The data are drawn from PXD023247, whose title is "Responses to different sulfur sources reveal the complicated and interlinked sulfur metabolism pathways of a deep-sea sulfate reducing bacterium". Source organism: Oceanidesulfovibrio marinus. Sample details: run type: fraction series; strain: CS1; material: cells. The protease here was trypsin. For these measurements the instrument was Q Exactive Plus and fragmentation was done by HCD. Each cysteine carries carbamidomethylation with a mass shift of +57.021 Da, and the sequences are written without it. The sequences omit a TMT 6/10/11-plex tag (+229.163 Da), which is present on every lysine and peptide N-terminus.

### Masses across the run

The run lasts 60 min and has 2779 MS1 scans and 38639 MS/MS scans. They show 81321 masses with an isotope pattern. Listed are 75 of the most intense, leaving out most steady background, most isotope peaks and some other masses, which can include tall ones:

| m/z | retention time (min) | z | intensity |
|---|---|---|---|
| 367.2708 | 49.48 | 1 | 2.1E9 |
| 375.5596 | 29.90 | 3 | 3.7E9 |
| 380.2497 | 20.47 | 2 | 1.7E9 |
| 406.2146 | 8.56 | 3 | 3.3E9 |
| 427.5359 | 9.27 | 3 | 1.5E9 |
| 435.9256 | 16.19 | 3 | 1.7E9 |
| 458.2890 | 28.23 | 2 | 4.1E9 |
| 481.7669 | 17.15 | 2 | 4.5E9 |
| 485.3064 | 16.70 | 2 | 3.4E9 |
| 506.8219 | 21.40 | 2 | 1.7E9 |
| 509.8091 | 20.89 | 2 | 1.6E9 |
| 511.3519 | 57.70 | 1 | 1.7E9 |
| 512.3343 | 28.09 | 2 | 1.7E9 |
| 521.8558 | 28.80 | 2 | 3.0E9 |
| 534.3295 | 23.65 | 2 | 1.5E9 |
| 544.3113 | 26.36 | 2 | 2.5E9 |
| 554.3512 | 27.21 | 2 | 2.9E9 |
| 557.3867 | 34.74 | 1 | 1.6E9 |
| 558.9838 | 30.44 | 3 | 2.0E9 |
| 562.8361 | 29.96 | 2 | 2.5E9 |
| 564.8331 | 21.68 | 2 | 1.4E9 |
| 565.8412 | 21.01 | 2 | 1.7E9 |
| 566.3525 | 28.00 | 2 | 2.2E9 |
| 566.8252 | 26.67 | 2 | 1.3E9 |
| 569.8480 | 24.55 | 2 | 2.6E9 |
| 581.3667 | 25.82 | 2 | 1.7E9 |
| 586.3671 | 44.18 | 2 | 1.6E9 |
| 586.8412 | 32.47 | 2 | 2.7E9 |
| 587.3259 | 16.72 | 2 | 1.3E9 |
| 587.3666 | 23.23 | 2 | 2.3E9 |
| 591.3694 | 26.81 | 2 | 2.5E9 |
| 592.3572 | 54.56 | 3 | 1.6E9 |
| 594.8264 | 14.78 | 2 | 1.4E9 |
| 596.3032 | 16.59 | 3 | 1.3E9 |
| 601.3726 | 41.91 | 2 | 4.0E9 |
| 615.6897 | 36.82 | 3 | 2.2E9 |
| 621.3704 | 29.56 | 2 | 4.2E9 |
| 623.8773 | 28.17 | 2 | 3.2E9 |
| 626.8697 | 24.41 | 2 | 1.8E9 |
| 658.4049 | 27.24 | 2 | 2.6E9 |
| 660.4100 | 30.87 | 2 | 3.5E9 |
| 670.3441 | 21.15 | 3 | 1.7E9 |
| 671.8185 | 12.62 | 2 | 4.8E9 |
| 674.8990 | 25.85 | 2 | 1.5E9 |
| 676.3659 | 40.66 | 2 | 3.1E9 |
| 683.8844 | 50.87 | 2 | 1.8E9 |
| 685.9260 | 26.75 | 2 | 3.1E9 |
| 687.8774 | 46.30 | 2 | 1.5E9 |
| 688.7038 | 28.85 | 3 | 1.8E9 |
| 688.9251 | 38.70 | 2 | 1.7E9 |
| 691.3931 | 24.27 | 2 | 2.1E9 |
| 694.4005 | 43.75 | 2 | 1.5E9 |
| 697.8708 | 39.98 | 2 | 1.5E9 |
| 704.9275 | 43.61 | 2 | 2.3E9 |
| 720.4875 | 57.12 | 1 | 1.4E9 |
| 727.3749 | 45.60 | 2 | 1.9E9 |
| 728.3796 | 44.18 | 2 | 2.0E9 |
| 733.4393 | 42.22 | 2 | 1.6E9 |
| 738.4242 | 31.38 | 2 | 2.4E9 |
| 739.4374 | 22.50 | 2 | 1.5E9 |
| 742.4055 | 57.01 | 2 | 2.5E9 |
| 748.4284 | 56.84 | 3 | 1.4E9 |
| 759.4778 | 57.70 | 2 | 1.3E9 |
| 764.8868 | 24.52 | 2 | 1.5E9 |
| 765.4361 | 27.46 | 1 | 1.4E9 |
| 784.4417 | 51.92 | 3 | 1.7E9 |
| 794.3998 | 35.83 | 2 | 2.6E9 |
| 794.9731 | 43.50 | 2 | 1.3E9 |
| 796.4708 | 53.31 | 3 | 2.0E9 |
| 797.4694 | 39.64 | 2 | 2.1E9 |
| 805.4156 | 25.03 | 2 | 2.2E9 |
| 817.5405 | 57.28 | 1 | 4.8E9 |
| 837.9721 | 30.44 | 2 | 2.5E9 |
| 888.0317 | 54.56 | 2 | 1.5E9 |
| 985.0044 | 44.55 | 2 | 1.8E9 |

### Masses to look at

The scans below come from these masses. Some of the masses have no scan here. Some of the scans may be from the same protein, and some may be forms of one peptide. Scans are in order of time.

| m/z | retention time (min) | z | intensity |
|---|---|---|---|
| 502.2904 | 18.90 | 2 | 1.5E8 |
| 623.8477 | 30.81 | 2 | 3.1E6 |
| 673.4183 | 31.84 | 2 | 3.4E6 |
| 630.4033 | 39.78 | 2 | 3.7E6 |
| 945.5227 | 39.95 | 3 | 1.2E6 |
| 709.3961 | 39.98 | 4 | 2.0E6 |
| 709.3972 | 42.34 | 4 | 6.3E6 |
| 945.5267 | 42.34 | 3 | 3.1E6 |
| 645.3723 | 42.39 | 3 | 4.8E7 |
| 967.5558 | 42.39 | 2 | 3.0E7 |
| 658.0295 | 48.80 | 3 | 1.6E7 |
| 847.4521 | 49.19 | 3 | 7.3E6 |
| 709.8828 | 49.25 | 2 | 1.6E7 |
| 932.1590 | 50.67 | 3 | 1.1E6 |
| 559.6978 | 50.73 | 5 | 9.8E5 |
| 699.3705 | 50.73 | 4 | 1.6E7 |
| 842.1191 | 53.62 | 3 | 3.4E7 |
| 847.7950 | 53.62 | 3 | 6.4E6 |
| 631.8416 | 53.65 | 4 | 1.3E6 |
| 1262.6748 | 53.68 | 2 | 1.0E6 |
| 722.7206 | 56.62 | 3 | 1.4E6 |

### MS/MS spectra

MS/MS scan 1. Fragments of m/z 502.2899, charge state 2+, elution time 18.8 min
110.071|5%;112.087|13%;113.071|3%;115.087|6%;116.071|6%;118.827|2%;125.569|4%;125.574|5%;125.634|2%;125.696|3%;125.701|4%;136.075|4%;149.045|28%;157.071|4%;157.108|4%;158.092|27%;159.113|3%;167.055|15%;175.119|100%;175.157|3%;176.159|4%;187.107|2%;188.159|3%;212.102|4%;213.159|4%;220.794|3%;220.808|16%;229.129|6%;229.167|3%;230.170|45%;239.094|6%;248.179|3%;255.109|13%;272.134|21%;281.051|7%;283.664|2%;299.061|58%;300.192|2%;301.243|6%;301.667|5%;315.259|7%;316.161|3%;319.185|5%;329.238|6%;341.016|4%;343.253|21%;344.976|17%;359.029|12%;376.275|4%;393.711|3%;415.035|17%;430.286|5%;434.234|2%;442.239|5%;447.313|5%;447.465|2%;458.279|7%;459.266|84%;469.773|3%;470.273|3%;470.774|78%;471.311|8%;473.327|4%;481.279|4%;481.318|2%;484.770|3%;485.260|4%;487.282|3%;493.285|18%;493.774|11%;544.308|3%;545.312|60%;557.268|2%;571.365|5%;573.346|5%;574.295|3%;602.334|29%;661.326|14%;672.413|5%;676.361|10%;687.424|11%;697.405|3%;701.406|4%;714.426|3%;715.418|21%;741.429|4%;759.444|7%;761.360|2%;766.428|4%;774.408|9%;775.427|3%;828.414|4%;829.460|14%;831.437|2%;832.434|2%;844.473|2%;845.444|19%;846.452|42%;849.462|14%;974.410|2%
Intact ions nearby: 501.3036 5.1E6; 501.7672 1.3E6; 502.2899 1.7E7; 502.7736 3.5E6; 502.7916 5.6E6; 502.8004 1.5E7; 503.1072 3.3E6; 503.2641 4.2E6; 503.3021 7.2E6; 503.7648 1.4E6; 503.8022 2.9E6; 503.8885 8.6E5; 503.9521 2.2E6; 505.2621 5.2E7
Rank 1: LSDGLNR - probable, 90%
Protein: Uncharacterized protein (DQK91_20105, A0A6P1ZCC2)
Assigned peaks:
175.119: y1
459.266: y4
574.295: y5
661.326: y6
343.253: b1
430.286: b2
545.312: b3
602.334: b4
715.418: b5
829.460: b6
157.108: y1-H2O
158.092: y1-NH3
272.134: y2-NH3
442.239: y4-NH3
557.268: y5-NH3
697.405: b5-H2O
315.259: a1
687.424: a5
493.285: p-H2O++
493.774: p-NH3++
112.087: R-NH3 immonium
230.170: tag ion

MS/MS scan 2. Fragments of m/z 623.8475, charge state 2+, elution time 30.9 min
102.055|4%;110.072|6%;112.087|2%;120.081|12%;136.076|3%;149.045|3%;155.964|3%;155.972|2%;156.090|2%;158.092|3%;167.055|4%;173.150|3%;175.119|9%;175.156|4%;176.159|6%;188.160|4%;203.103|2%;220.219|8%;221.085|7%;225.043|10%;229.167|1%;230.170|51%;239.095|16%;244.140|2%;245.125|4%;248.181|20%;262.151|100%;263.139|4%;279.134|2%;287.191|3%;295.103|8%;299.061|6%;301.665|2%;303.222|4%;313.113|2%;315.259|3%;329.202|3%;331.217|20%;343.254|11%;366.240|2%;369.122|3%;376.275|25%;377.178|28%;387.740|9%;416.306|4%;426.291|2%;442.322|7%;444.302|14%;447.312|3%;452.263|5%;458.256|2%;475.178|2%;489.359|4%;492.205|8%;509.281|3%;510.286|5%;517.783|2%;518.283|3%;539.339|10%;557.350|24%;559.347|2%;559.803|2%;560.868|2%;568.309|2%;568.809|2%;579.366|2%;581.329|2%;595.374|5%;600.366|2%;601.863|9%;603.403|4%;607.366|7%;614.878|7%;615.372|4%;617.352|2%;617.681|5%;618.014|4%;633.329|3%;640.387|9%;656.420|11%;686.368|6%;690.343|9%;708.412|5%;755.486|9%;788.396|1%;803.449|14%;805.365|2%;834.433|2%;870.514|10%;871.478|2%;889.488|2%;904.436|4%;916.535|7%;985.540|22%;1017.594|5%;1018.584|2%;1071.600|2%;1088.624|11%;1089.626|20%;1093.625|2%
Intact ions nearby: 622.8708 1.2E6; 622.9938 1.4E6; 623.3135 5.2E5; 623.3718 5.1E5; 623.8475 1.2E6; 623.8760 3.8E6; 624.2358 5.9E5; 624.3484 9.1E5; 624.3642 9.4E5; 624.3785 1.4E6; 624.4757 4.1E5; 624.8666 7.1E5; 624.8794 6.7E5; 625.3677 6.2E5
Rank 1: LVDVVN(+0.98)DSR - secure, 99%
Protein: HDOD domain-containing protein (DQK91_14645, A0A6P1ZI06)
Assigned peaks:
175.119: y1
262.151: y2
377.178: y3
492.205: y4
690.343: y6
805.365: y7
904.436: y8
343.254: b1
442.322: b2
557.350: b3
656.420: b4
755.486: b5
870.514: b6
985.540: b7
158.092: y1-NH3
244.140: y2-H2O
245.125: y2-NH3
475.178: y4-NH3
539.339: b3-H2O
315.259: a1
112.087: R-NH3 immonium
230.170: tag ion

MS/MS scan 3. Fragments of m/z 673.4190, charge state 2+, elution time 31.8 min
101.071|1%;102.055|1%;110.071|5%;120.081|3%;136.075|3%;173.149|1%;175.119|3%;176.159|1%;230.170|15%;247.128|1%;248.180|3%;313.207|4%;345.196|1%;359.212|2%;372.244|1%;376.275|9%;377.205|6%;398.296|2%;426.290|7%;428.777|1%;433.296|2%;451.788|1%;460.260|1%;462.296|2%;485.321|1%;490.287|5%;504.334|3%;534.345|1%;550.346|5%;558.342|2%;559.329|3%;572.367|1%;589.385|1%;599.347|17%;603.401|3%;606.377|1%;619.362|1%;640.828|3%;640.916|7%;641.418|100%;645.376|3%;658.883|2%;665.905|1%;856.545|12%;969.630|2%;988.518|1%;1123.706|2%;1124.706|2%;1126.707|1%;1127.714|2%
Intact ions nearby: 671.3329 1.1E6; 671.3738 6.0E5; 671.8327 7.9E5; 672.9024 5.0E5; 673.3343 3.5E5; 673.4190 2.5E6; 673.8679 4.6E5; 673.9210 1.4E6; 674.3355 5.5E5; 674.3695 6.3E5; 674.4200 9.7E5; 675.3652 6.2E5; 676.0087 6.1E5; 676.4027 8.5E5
Rank 1: M(+15.99)LPGVVQK - secure, 99%
Protein: EAL domain-containing protein (E8L03_15820, A0ABX6NI41)
Assigned peaks:
376.275: y1
504.334: y2
603.401: y3
856.545: y6
428.777: y6++
969.630: y7
485.321: y7++
377.205: b1
490.287: b2
426.290: b2-CH4SO
462.296: a2
641.418: p-CH4SO++
101.071: Q immonium
230.170: tag ion

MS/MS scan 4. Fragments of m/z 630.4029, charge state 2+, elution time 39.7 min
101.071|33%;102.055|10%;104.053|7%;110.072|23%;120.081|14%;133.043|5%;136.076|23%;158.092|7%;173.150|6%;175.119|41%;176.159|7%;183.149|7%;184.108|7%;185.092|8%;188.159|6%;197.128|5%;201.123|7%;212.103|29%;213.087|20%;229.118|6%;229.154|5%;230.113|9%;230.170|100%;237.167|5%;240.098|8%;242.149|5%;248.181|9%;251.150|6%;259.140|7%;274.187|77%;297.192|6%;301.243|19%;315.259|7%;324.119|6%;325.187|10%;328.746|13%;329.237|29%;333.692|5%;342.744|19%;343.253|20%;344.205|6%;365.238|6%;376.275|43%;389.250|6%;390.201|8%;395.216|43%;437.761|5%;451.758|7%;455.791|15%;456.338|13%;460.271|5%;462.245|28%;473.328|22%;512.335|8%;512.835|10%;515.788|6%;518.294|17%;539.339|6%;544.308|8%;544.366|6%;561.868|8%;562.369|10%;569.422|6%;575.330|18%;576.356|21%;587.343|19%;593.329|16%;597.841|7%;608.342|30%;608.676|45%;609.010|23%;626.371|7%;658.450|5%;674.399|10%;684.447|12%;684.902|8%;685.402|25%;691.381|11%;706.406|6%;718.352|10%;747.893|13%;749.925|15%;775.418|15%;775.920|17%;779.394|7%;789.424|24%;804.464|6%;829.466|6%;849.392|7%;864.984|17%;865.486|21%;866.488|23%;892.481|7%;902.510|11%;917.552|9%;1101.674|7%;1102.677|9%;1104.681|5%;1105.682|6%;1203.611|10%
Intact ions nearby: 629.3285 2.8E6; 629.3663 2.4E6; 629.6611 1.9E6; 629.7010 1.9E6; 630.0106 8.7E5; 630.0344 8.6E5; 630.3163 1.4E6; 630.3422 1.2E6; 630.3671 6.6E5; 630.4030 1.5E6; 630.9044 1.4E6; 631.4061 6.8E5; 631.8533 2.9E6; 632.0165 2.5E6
Rank 1: LLIDAEK - probable, 90%
Protein: HDOD domain-containing protein (DQK91_14645, A0A6P1ZI06)
Assigned peaks:
376.275: y1
576.356: y3
691.381: y4
804.464: y5
917.552: y6
343.253: b1
456.338: b2
569.422: b3
684.447: b4
315.259: a1
102.055: E immonium
230.170: tag ion

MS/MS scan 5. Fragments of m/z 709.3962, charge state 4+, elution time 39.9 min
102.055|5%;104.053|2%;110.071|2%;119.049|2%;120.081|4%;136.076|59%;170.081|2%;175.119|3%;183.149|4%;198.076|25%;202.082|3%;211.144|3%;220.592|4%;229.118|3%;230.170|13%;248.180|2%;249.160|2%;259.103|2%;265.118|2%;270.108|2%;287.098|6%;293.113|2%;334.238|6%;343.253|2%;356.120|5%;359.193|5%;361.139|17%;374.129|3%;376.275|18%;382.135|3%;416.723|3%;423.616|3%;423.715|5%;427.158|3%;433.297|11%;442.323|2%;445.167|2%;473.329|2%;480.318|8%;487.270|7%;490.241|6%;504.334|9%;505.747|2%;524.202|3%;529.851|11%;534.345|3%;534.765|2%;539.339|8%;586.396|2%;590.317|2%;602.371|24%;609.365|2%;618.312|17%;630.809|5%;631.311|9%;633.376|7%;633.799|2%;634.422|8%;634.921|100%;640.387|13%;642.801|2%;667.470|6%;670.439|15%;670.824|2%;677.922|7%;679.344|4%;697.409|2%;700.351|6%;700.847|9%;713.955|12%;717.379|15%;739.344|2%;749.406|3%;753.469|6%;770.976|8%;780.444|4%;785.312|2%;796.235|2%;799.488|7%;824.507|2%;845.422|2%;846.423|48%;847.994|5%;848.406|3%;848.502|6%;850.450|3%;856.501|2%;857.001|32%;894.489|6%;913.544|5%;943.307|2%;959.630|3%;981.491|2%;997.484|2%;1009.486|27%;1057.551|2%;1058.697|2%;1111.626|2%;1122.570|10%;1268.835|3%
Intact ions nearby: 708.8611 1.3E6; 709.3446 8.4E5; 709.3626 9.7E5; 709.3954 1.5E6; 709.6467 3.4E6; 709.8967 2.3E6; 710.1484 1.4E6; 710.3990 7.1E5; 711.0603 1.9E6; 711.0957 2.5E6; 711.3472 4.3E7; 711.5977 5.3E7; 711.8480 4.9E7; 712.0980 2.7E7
Rank 1: EQMVEYLN(+0.98)GNSAPIVKPEK - secure, 98%
Protein: C-type cytochrome (E8L03_10435, A0ABX6NFC9)
Assigned peaks:
376.275: y1
602.371: y3
959.630: y4
480.318: y4++
1058.697: y5
529.851: y5++
586.396: y6++
1268.835: y7
634.921: y7++
423.616: y7+++
670.439: y8++
713.955: y9++
770.976: y10++
799.488: y11++
857.001: y12++
913.544: y13++
609.365: y13+++
487.270: b2
618.312: b3
717.379: b4
846.423: b5
1009.486: b6
1122.570: b7
847.994: y12-H2O++
700.351: b4-NH3
590.317: a3
981.491: a6
183.149: int PI-CO
202.082: int NS
211.144: int PI
229.118: int VE
259.103: int GNS
265.118: int EY-CO
287.098: int N(+0.98)GN
293.113: int EY
374.129: int N(+0.98)GNS
667.470: int PIVK
102.055: E immonium
104.053: M immonium
136.076: Y immonium
230.170: tag ion
848.502: y12-H2O++ 13C

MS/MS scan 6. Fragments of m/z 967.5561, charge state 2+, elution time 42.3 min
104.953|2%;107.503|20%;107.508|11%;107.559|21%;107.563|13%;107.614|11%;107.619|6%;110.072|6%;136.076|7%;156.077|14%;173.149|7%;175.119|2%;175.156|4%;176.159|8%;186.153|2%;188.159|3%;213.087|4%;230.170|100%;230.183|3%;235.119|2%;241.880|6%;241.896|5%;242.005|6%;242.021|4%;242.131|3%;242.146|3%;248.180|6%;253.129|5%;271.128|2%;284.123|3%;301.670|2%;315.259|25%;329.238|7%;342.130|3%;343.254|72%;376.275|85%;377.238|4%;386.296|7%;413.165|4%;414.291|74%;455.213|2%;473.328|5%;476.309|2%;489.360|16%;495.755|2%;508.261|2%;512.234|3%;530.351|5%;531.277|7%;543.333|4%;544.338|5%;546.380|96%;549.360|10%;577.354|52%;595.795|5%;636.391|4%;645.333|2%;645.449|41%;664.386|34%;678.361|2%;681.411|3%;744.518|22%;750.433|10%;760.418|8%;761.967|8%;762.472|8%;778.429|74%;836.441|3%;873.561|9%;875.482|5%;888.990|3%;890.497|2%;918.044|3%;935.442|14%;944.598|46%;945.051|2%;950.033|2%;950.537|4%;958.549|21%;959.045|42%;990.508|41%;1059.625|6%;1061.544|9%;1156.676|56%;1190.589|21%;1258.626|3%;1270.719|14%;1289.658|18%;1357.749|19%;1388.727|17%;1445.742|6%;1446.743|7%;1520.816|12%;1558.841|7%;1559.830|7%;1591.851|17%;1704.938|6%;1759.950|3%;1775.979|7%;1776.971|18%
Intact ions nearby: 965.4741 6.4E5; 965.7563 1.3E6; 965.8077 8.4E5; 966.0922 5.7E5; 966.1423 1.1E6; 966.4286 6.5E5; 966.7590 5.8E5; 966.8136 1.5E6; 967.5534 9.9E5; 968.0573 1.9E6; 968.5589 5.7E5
Rank 1: LAYSNPDAEVVGLK - secure, 99%
Protein: Cytochrome ubiquinol oxidase subunit I (E8L03_10240, A0ABX6NGE3)
Assigned peaks:
376.275: y1
489.360: y2
546.380: y3
645.449: y4
744.518: y5
873.561: y6
944.598: y7
1059.625: y8
1156.676: y9
1270.719: y10
1357.749: y11
1520.816: y12
1591.851: y13
343.254: b1
414.291: b2
577.354: b3
664.386: b4
778.429: b5
875.482: b6
990.508: b7
1061.544: b8
1190.589: b9
1289.658: b10
1388.727: b11
1445.742: b12
1558.841: b13
760.418: b5-H2O
315.259: a1
386.296: a2
549.360: a3
636.391: a4
750.433: a5
958.549: p-H2O++
959.045: p-NH3++
213.087: int PD
284.123: int PDA
413.165: int PDAE
512.234: int PDAEV
136.076: Y immonium
230.170: tag ion
1446.743: b12 13C

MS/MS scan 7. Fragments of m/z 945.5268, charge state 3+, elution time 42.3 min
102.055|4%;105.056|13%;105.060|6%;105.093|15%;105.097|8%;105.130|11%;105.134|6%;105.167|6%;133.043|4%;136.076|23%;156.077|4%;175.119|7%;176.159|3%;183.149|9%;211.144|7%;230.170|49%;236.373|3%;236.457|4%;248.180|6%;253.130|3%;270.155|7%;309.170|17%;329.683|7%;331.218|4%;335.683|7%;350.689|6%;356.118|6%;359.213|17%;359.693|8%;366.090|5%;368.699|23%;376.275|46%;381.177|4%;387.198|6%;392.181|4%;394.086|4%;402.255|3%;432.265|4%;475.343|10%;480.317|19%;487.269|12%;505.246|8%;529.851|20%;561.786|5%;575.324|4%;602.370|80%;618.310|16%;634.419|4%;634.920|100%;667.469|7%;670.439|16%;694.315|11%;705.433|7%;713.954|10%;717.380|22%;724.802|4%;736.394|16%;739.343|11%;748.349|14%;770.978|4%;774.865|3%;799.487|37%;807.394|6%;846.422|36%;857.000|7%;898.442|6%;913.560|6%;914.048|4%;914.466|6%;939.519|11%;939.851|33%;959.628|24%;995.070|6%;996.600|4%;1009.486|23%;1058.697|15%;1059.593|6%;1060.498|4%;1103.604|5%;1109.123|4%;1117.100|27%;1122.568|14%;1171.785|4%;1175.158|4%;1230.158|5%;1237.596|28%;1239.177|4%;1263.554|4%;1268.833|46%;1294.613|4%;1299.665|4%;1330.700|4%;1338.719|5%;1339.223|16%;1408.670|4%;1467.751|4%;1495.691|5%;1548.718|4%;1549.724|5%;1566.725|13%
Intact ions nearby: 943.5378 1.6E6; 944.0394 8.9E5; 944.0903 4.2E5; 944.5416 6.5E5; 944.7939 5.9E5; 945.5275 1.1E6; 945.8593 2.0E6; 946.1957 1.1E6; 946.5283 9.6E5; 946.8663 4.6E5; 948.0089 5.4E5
Same neutral mass as scan 5, in a different charge state, but 2 min later. Recurring here: that scan's y5++, y7, y7++, y8++, y9++, y10++, y11++ and y12++.
Rank 1: EQMVEYLN(+0.98)GNSAPIVKPEK - secure, 99%
Protein: C-type cytochrome (E8L03_10435, A0ABX6NFC9)
Assigned peaks:
376.275: y1
602.370: y3
959.628: y4
480.317: y4++
1058.697: y5
529.851: y5++
1171.785: y6
1268.833: y7
634.920: y7++
670.439: y8++
713.954: y9++
770.978: y10++
799.487: y11++
857.000: y12++
995.070: y14++
1059.593: y15++
1109.123: y16++
359.213: b1
487.269: b2
618.310: b3
717.380: b4
846.422: b5
1009.486: b6
1122.568: b7
1237.596: b8
1294.613: b9
1408.670: b10
1495.691: b11
1566.725: b12
1117.100: b16++
1230.158: b18++
1548.718: b12-H2O
331.218: a1
939.519: p-H2O+++
939.851: p-NH3+++
183.149: int PI-CO
211.144: int PI
392.181: int VEY
667.469: int PIVK
102.055: E immonium
136.076: Y immonium
230.170: tag ion
1549.724: b12-H2O 13C

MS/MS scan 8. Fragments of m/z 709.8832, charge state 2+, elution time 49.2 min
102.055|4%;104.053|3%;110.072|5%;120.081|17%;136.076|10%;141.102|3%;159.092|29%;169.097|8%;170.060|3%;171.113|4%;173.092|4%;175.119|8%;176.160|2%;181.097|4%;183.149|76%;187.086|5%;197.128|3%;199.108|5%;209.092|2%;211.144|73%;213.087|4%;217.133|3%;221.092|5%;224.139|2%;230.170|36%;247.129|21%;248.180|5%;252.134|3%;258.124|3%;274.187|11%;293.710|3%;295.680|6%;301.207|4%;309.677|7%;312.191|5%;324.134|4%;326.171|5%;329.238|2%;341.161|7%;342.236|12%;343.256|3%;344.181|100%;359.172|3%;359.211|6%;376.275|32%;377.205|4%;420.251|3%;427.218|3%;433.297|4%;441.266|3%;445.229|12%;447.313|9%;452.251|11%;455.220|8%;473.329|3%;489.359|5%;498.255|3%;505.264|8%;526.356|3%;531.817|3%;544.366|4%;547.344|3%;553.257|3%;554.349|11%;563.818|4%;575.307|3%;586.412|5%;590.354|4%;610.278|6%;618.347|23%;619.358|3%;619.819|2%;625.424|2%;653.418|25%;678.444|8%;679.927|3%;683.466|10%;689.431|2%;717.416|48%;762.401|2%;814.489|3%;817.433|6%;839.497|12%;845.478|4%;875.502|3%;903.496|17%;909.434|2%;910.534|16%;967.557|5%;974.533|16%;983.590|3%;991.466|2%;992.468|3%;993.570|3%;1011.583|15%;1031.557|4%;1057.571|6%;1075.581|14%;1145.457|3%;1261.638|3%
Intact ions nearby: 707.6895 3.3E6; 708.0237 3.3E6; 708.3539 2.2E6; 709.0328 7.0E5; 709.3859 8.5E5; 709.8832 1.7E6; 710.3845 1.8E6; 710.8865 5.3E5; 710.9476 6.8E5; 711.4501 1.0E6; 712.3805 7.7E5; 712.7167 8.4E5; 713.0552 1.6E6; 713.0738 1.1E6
Rank 1: M(+15.99)QIVWATPLD - secure, 99%
Protein: Uncharacterized protein (DQK91_20105, A0A6P1ZCC2)
Assigned peaks:
247.129: y2
344.181: y3
445.229: y4
377.205: b1
505.264: b2
618.347: b3
717.416: b4
903.496: b5
974.533: b6
1075.581: b7
326.171: y3-H2O
427.218: y4-H2O
498.255: y5-H2O
441.266: b2-CH4SO
554.349: b3-CH4SO
653.418: b4-CH4SO
839.497: b5-CH4SO
910.534: b6-CH4SO
1011.583: b7-CH4SO
1057.571: b7-H2O
590.354: a3
875.502: a5
312.191: int TPL
341.161: int WAT-H2O
359.172: int WAT
104.053: M immonium
159.092: W immonium
230.170: tag ion

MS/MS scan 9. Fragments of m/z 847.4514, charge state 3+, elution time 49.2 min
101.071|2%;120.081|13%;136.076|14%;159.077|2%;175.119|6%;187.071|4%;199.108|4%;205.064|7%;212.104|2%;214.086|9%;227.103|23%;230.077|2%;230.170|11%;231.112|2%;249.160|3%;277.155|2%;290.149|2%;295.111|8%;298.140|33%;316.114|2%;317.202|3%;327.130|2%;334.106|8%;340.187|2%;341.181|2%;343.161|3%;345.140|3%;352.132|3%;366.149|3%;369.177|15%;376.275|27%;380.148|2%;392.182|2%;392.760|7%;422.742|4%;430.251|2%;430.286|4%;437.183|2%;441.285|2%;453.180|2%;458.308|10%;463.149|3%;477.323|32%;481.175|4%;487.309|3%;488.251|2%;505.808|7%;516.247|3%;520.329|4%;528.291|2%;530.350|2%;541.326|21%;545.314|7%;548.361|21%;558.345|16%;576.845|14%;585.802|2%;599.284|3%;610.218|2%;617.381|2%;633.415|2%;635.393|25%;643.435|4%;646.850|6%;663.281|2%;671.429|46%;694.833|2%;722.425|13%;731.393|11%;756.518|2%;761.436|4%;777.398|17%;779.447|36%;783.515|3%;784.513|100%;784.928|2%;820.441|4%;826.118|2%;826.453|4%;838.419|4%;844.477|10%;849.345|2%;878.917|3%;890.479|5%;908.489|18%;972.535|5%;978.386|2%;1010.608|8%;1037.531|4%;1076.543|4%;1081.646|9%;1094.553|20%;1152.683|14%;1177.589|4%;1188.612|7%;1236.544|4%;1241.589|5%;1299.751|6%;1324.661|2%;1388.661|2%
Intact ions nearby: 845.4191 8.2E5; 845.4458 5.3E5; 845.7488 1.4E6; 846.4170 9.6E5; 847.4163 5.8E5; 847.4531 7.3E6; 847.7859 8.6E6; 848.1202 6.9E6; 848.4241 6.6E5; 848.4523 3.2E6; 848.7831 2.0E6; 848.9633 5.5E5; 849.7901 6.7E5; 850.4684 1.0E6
Rank 1: SLGAILPEAAFM(+15.99)GEEGSSATK - secure, 99%
Protein: Inositol-1-monophosphatase (E8L03_03910, A0ABX6NMF6)
Assigned peaks:
376.275: y1
477.323: y2
548.361: y3
635.393: y4
722.425: y5
779.447: y6
908.489: y7
1037.531: y8
1094.553: y9
1241.589: y10
1388.661: y11
694.833: y11++
878.917: y15++
317.202: b1
430.286: b2
487.309: b3
558.345: b4
671.429: b5
784.513: b6
1010.608: b8
1081.646: b9
1152.683: b10
1299.751: b11
530.350: y3-H2O
617.381: y4-H2O
761.436: y6-H2O
890.479: y7-H2O
1076.543: y9-H2O
1177.589: y10-CH4SO
1324.661: y11-CH4SO
643.435: a5
756.518: a6
826.118: p-CH4SO+++
159.077: int SA
187.071: int GE
199.108: int PE-CO
205.064: int M(+15.99)G
227.103: int PE
290.149: int AAF
295.111: int FM(+15.99)
298.140: int PEA
316.114: int GEE
334.106: int M(+15.99)GE
340.187: int LPE
352.132: int FM(+15.99)G
366.149: int AFM(+15.99)
369.177: int PEAA
437.183: int AAFM(+15.99)
463.149: int M(+15.99)GEE
481.175: int FM(+15.99)GE
516.247: int PEAAF
663.281: int PEAAFM(+15.99)
120.081: F immonium
230.170: tag ion
826.453: p-CH4SO+++ 13C

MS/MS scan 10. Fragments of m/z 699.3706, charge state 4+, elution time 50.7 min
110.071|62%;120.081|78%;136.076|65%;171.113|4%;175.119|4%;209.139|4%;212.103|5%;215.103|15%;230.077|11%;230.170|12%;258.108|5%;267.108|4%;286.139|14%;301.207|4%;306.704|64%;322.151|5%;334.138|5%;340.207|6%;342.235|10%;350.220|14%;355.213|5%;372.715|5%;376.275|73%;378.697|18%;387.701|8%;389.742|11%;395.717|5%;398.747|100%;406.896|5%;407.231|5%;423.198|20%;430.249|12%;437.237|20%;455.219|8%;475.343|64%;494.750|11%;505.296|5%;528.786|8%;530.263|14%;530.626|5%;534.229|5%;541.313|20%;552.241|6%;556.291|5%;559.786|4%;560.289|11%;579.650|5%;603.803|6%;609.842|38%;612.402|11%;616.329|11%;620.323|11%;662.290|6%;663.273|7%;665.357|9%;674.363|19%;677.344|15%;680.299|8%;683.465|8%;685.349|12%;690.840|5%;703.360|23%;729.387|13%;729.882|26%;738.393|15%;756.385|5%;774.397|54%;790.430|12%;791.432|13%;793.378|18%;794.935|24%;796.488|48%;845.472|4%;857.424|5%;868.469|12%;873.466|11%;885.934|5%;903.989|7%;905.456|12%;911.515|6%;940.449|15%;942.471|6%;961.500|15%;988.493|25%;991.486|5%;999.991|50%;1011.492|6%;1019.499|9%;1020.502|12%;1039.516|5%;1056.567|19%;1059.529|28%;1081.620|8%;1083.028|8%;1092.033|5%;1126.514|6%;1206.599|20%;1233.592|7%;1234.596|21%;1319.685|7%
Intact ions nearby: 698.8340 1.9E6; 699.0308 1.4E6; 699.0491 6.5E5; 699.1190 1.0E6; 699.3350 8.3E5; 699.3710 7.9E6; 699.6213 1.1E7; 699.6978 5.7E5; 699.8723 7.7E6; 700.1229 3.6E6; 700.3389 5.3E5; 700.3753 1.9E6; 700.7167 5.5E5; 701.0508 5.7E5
Rank 1: AEWSAVDAFIQEHGLDPSHVK - secure, 99%
Protein: EAL domain-containing protein (E8L03_15820, A0ABX6NI41)
Assigned peaks:
376.275: y1
475.343: y2
612.402: y3
306.704: y3++
350.220: y4++
796.488: y5
398.747: y5++
911.515: y6
1081.620: y8
541.313: y8++
609.842: y9++
406.896: y9+++
674.363: y10++
738.393: y11++
794.935: y12++
868.469: y13++
903.989: y14++
961.500: y15++
301.207: b1
430.249: b2
616.329: b3
703.360: b4
774.397: b5
873.466: b6
988.493: b7
1059.529: b8
1206.599: b9
1319.685: b10
857.424: b13++
885.934: b14++
942.471: b15++
999.991: b16++
1092.033: b18++
389.742: y5-H2O++
665.357: y10-H2O++
729.387: y11-H2O++
729.882: y11-NH3++
685.349: b4-H2O
756.385: b5-H2O
1039.516: b17-H2O++
1083.028: b18-H2O++
171.113: int AV
215.103: int VD
258.108: int QE
267.108: int EH
286.139: int AVD
322.151: int PSH
334.138: int DAF
423.198: int HGLD
110.071: H immonium
120.081: F immonium
230.170: tag ion
407.231: y9+++ 13C
Looks chimeric with: LM(+15.99)DMGFVPNTEIEVVR (3+, m/z 699.03): y1 175.119, b5 793.378, y7 845.472, b6 940.449, y9 1056.567

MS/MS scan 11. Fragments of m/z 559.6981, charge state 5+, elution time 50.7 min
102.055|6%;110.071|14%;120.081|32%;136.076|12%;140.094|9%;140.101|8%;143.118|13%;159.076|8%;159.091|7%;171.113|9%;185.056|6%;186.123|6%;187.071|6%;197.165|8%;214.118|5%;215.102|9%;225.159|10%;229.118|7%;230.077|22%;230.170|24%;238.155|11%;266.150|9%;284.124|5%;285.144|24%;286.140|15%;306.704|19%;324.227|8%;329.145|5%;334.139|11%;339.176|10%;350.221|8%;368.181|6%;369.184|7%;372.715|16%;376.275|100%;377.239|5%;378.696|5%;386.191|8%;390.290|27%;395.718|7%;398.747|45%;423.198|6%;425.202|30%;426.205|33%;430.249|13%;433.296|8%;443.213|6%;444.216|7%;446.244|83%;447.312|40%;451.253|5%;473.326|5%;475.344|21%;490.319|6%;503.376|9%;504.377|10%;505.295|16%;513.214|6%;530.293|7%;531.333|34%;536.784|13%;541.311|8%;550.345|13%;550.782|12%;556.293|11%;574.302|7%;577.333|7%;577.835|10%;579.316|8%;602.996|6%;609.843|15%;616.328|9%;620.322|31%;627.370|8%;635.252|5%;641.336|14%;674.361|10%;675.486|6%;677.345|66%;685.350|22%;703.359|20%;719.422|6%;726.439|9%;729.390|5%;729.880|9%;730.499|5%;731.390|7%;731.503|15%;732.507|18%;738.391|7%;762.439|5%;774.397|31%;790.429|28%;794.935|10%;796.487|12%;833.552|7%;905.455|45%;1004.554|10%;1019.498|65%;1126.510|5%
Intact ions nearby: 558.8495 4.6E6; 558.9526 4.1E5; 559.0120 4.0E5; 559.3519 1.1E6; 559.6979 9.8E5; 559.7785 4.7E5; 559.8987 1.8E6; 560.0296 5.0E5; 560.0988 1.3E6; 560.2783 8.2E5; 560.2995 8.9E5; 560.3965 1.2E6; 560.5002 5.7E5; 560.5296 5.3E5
The same neutral mass as scan 10, in a different charge state and at about the same time. Shared peaks include scan 10's y4++, y5, y5++, y8++, y9++, y10++, y11++ and y12++.
Rank 1: AEWSAVDAFIQEHGLDPSHVK - secure, 99%
Protein: EAL domain-containing protein (E8L03_15820, A0ABX6NI41)
Assigned peaks:
376.275: y1
475.344: y2
306.704: y3++
350.221: y4++
796.487: y5
398.747: y5++
541.311: y8++
609.843: y9++
674.361: y10++
738.391: y11++
794.935: y12++
530.293: y12+++
579.316: y13+++
602.996: y14+++
641.336: y15+++
430.249: b2
616.328: b3
703.359: b4
774.397: b5
729.390: y11-H2O++
729.880: y11-NH3++
685.350: b4-H2O
556.293: p-NH3^5
286.140: int AVD
334.139: int DAF
423.198: int HGLD
102.055: E immonium
110.071: H immonium
120.081: F immonium
159.091: W immonium
230.170: tag ion

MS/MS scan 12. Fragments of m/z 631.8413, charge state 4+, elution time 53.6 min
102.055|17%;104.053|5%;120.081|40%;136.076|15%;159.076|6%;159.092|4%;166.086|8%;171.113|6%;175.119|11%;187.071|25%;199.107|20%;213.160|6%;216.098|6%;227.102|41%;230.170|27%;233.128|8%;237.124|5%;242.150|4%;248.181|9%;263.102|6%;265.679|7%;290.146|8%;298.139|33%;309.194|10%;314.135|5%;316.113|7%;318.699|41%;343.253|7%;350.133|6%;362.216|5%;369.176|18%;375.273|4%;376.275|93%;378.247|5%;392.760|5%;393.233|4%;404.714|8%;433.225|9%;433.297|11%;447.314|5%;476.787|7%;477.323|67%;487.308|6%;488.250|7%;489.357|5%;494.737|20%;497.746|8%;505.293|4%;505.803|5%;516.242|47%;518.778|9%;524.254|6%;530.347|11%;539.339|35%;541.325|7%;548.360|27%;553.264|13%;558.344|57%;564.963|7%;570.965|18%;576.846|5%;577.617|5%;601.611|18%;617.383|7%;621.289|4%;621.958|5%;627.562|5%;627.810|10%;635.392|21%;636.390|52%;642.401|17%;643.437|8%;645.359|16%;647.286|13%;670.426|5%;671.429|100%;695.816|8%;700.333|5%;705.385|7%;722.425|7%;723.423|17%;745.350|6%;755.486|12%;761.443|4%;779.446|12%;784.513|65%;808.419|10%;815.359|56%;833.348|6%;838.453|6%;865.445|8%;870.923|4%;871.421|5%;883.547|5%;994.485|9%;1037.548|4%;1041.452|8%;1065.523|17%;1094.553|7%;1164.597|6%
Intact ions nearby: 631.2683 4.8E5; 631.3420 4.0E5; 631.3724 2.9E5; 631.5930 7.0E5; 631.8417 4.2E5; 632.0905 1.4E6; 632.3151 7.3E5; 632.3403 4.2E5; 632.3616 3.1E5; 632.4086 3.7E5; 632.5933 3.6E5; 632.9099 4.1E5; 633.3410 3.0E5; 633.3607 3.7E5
Compared with scan 9, the neutral mass is about 16.00 Da lighter. The peaks in common include that scan's b6, y1, y2, y3, y4, y5, y6 and y9. Moved by the same mass, divided by the ion's charge: that scan's y15++ to 870.923.
Rank 1: SLGAILPEAAFMGEEGSSATK - secure, 99%
Protein: Inositol-1-monophosphatase (E8L03_03910, A0ABX6NMF6)
Assigned peaks:
376.275: y1
477.323: y2
548.360: y3
635.392: y4
722.425: y5
779.446: y6
1094.553: y9
870.923: y15++
487.308: b3
558.344: b4
671.429: b5
784.513: b6
530.347: y3-H2O
265.679: y3-H2O++
617.383: y4-H2O
309.194: y4-H2O++
643.437: a5
242.150: int LGA
298.139: int PEA
316.113: int GEE
369.176: int PEAA
516.242: int PEAAF
647.286: int PEAAFM
102.055: E immonium
104.053: M immonium
120.081: F immonium
230.170: tag ion
871.421: y15++ 13C

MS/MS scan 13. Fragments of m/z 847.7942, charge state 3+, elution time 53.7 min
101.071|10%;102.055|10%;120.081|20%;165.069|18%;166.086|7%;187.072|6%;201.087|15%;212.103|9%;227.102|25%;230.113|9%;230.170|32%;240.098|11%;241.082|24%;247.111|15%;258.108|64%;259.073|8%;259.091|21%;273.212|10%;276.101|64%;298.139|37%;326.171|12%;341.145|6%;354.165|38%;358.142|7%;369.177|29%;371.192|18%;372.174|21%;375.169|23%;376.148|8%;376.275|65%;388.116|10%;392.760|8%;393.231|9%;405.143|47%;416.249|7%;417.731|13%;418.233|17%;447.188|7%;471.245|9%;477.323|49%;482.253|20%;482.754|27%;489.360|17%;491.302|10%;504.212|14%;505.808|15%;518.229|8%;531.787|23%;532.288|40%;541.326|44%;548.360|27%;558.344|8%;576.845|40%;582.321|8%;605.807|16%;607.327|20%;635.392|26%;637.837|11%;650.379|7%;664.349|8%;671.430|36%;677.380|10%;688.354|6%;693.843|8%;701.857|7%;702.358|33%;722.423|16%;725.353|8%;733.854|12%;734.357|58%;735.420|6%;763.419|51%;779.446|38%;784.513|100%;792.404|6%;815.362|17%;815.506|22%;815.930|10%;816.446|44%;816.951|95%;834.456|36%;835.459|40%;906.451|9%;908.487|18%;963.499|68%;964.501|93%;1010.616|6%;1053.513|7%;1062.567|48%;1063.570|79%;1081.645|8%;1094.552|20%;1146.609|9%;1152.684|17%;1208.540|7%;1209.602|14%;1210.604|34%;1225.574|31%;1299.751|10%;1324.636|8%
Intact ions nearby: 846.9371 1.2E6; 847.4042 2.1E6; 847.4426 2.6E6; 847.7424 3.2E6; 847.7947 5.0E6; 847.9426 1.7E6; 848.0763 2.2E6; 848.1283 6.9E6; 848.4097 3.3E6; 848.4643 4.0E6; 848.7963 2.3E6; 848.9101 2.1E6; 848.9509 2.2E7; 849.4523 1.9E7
Rank 1: SLGAILPEAAFM(+15.99)GEEGSSATK at M+1 - probable, 90%
Protein: Inositol-1-monophosphatase (E8L03_03910, A0ABX6NMF6)
Assigned peaks:
376.275: y1
477.323: y2
548.360: y3
635.392: y4
722.423: y5
779.446: y6
908.487: y7
1094.552: y9
558.344: b4
671.430: b5
784.513: b6
1010.616: b8
1081.645: b9
1152.684: b10
1299.751: b11
102.055: E immonium
120.081: F immonium
230.170: tag ion

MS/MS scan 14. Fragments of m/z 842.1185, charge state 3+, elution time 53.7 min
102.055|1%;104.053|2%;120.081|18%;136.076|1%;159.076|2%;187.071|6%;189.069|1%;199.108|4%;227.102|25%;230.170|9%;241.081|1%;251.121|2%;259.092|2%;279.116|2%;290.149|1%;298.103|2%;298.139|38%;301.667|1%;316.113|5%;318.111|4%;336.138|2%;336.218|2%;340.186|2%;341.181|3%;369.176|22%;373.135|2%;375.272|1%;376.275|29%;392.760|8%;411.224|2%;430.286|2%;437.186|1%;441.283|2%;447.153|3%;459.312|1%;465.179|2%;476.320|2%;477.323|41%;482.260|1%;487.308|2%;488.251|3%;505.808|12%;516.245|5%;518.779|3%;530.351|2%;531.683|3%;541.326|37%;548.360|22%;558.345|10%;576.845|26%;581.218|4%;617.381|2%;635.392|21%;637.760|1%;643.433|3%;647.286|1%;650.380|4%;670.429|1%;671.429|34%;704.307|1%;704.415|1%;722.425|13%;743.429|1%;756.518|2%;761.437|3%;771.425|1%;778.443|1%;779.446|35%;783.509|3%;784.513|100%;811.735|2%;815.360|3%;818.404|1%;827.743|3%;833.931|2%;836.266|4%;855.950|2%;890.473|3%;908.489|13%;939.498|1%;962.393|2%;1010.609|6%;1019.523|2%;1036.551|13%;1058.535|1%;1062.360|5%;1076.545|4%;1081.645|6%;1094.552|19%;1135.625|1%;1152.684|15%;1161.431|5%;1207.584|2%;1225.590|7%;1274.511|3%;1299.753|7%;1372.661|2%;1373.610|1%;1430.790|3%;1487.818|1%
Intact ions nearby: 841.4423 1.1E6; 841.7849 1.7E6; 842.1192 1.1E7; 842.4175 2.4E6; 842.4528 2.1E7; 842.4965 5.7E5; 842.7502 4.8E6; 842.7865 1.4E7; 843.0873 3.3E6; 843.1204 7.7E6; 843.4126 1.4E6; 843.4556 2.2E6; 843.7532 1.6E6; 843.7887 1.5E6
Same neutral mass as scan 12, at another charge and at about the same time. Shared peaks include that scan's b6, y1, y2, y3, y4, y5, y6 and y9.
Rank 1: SLGAILPEAAFMGEEGSSATK - secure, 99%
Protein: Inositol-1-monophosphatase (E8L03_03910, A0ABX6NMF6)
Assigned peaks:
376.275: y1
477.323: y2
548.360: y3
635.392: y4
722.425: y5
779.446: y6
908.489: y7
1094.552: y9
1225.590: y10
1372.661: y11
1019.523: y18++
430.286: b2
487.308: b3
558.345: b4
671.429: b5
784.513: b6
1010.609: b8
1081.645: b9
1152.684: b10
1299.753: b11
1430.790: b12
1487.818: b13
530.351: y3-H2O
617.381: y4-H2O
704.415: y5-H2O
761.437: y6-H2O
890.473: y7-H2O
1076.545: y9-H2O
1207.584: y10-H2O
459.312: a3
643.433: a5
756.518: a6
159.076: int SA
187.071: int GE
189.069: int MG
199.108: int PE-CO
227.102: int PE
241.081: int EE-H2O
251.121: int FM-CO
259.092: int EE
279.116: int FM
290.149: int AAF
298.103: int GEE-H2O
298.139: int PEA
316.113: int GEE
318.111: int MGE
336.138: int FMG
340.186: int LPE
369.176: int PEAA
373.135: int GEEG
411.224: int LPEA
447.153: int MGEE
465.179: int FMGE
516.245: int PEAAF
647.286: int PEAAFM
102.055: E immonium
104.053: M immonium
120.081: F immonium
230.170: tag ion

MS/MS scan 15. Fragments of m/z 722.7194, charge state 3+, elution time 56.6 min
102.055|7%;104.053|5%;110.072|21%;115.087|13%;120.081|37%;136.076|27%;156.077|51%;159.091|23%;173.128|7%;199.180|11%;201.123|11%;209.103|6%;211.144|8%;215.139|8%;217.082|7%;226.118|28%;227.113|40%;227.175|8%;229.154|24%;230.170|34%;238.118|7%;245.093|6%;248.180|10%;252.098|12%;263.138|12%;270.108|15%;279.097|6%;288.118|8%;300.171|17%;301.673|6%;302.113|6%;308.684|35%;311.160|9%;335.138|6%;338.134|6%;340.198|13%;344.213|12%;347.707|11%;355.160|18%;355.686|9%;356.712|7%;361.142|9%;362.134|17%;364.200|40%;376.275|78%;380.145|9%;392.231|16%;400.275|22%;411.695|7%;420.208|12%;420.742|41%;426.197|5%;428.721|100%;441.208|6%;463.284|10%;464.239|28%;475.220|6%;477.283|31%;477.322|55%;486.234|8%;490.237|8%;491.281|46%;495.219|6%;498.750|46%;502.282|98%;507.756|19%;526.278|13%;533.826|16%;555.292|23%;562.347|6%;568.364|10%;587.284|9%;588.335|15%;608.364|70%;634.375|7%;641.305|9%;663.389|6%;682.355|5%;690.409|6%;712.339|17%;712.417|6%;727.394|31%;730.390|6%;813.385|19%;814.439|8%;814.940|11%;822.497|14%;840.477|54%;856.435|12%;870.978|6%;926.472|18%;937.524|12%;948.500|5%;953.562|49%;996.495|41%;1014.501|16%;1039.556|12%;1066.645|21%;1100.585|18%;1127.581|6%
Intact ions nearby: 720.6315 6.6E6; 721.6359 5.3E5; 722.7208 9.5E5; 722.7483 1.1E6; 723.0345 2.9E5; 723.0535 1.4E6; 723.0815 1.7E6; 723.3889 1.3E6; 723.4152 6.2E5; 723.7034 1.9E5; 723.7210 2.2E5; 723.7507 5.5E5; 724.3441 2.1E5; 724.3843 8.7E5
Rank 1: SANPQEASILLTADWLAH - secure, 99%
Protein: HDOD domain-containing protein (DQK91_14645, A0A6P1ZI06)
Assigned peaks:
156.077: y1
227.113: y2
340.198: y3
526.278: y4
641.305: y5
712.339: y6
813.385: y7
926.472: y8
1039.556: y9
502.282: b3
727.394: b5
856.435: b6
1014.501: b8
1127.581: b9
209.103: y2-H2O
996.495: b8-H2O
270.108: int EAS-H2O
288.118: int EAS
355.160: int PQE
426.197: int PQEA
486.234: int ADWL
102.055: E immonium
110.072: H immonium
159.091: W immonium
230.170: tag ion

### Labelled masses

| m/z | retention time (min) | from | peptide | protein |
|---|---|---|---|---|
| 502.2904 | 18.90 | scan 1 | LSDGLNR | Uncharacterized protein (A0A6P1ZCC2) |
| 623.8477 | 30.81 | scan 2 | LVDVVN(+0.98)DSR | HDOD domain-containing protein (A0A6P1ZI06) |
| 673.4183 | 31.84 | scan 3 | M(+15.99)LPGVVQK | EAL domain-containing protein (A0ABX6NI41) |
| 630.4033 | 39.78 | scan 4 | LLIDAEK | HDOD domain-containing protein (A0A6P1ZI06) |
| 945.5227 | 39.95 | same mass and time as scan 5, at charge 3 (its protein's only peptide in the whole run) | EQMVEYLN(+0.98)GNSAPIVKPEK | C-type cytochrome (A0ABX6NFC9) (rests on one peptide) |
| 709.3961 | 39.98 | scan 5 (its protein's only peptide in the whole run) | EQMVEYLN(+0.98)GNSAPIVKPEK | C-type cytochrome (A0ABX6NFC9) (rests on one peptide) |
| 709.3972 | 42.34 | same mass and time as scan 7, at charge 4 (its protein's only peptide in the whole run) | EQMVEYLN(+0.98)GNSAPIVKPEK | C-type cytochrome (A0ABX6NFC9) (rests on one peptide) |
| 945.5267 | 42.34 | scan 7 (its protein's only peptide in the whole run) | EQMVEYLN(+0.98)GNSAPIVKPEK | C-type cytochrome (A0ABX6NFC9) (rests on one peptide) |
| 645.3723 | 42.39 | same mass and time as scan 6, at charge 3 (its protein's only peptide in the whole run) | LAYSNPDAEVVGLK | Cytochrome ubiquinol oxidase subunit I (A0ABX6NGE3) (rests on one peptide) |
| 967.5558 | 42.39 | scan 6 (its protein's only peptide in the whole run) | LAYSNPDAEVVGLK | Cytochrome ubiquinol oxidase subunit I (A0ABX6NGE3) (rests on one peptide) |
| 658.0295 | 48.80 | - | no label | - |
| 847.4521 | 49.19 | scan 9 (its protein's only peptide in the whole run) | SLGAILPEAAFM(+15.99)GEEGSSATK | Inositol-1-monophosphatase (A0ABX6NMF6) (rests on one peptide) |
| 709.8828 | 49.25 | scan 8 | M(+15.99)QIVWATPLD | Uncharacterized protein (A0A6P1ZCC2) |
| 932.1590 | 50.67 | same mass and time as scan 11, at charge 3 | AEWSAVDAFIQEHGLDPSHVK | EAL domain-containing protein (A0ABX6NI41) |
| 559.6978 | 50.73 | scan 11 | AEWSAVDAFIQEHGLDPSHVK | EAL domain-containing protein (A0ABX6NI41) |
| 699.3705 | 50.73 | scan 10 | AEWSAVDAFIQEHGLDPSHVK | EAL domain-containing protein (A0ABX6NI41) |
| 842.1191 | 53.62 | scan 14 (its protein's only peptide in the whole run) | SLGAILPEAAFMGEEGSSATK | Inositol-1-monophosphatase (A0ABX6NMF6) (rests on one peptide) |
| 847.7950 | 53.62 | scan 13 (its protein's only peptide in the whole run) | SLGAILPEAAFM(+15.99)GEEGSSATK at M+1 | Inositol-1-monophosphatase (A0ABX6NMF6) (rests on one peptide) |
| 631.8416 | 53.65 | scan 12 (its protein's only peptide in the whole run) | SLGAILPEAAFMGEEGSSATK | Inositol-1-monophosphatase (A0ABX6NMF6) (rests on one peptide) |
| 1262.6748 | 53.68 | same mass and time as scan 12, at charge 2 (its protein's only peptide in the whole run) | SLGAILPEAAFMGEEGSSATK | Inositol-1-monophosphatase (A0ABX6NMF6) (rests on one peptide) |
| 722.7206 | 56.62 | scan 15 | SANPQEASILLTADWLAH | HDOD domain-containing protein (A0A6P1ZI06) |

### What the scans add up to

- Scans 1 and 8: 2 peptides of Uncharacterized protein (DQK91_20105, A0A6P1ZCC2). These scans cover residues 34-40 and 74-83 of its 83 residues.
- Scans 2, 4 and 15: 3 peptides of HDOD domain-containing protein (DQK91_14645, A0A6P1ZI06). These scans cover residues 201-209, 346-352 and 389-406 of its 458 residues.
- Scans 3, 10 and 11: 2 peptides of EAL domain-containing protein (E8L03_15820, A0ABX6NI41). These scans cover residues 151-158 and 369-389 of its 407 residues.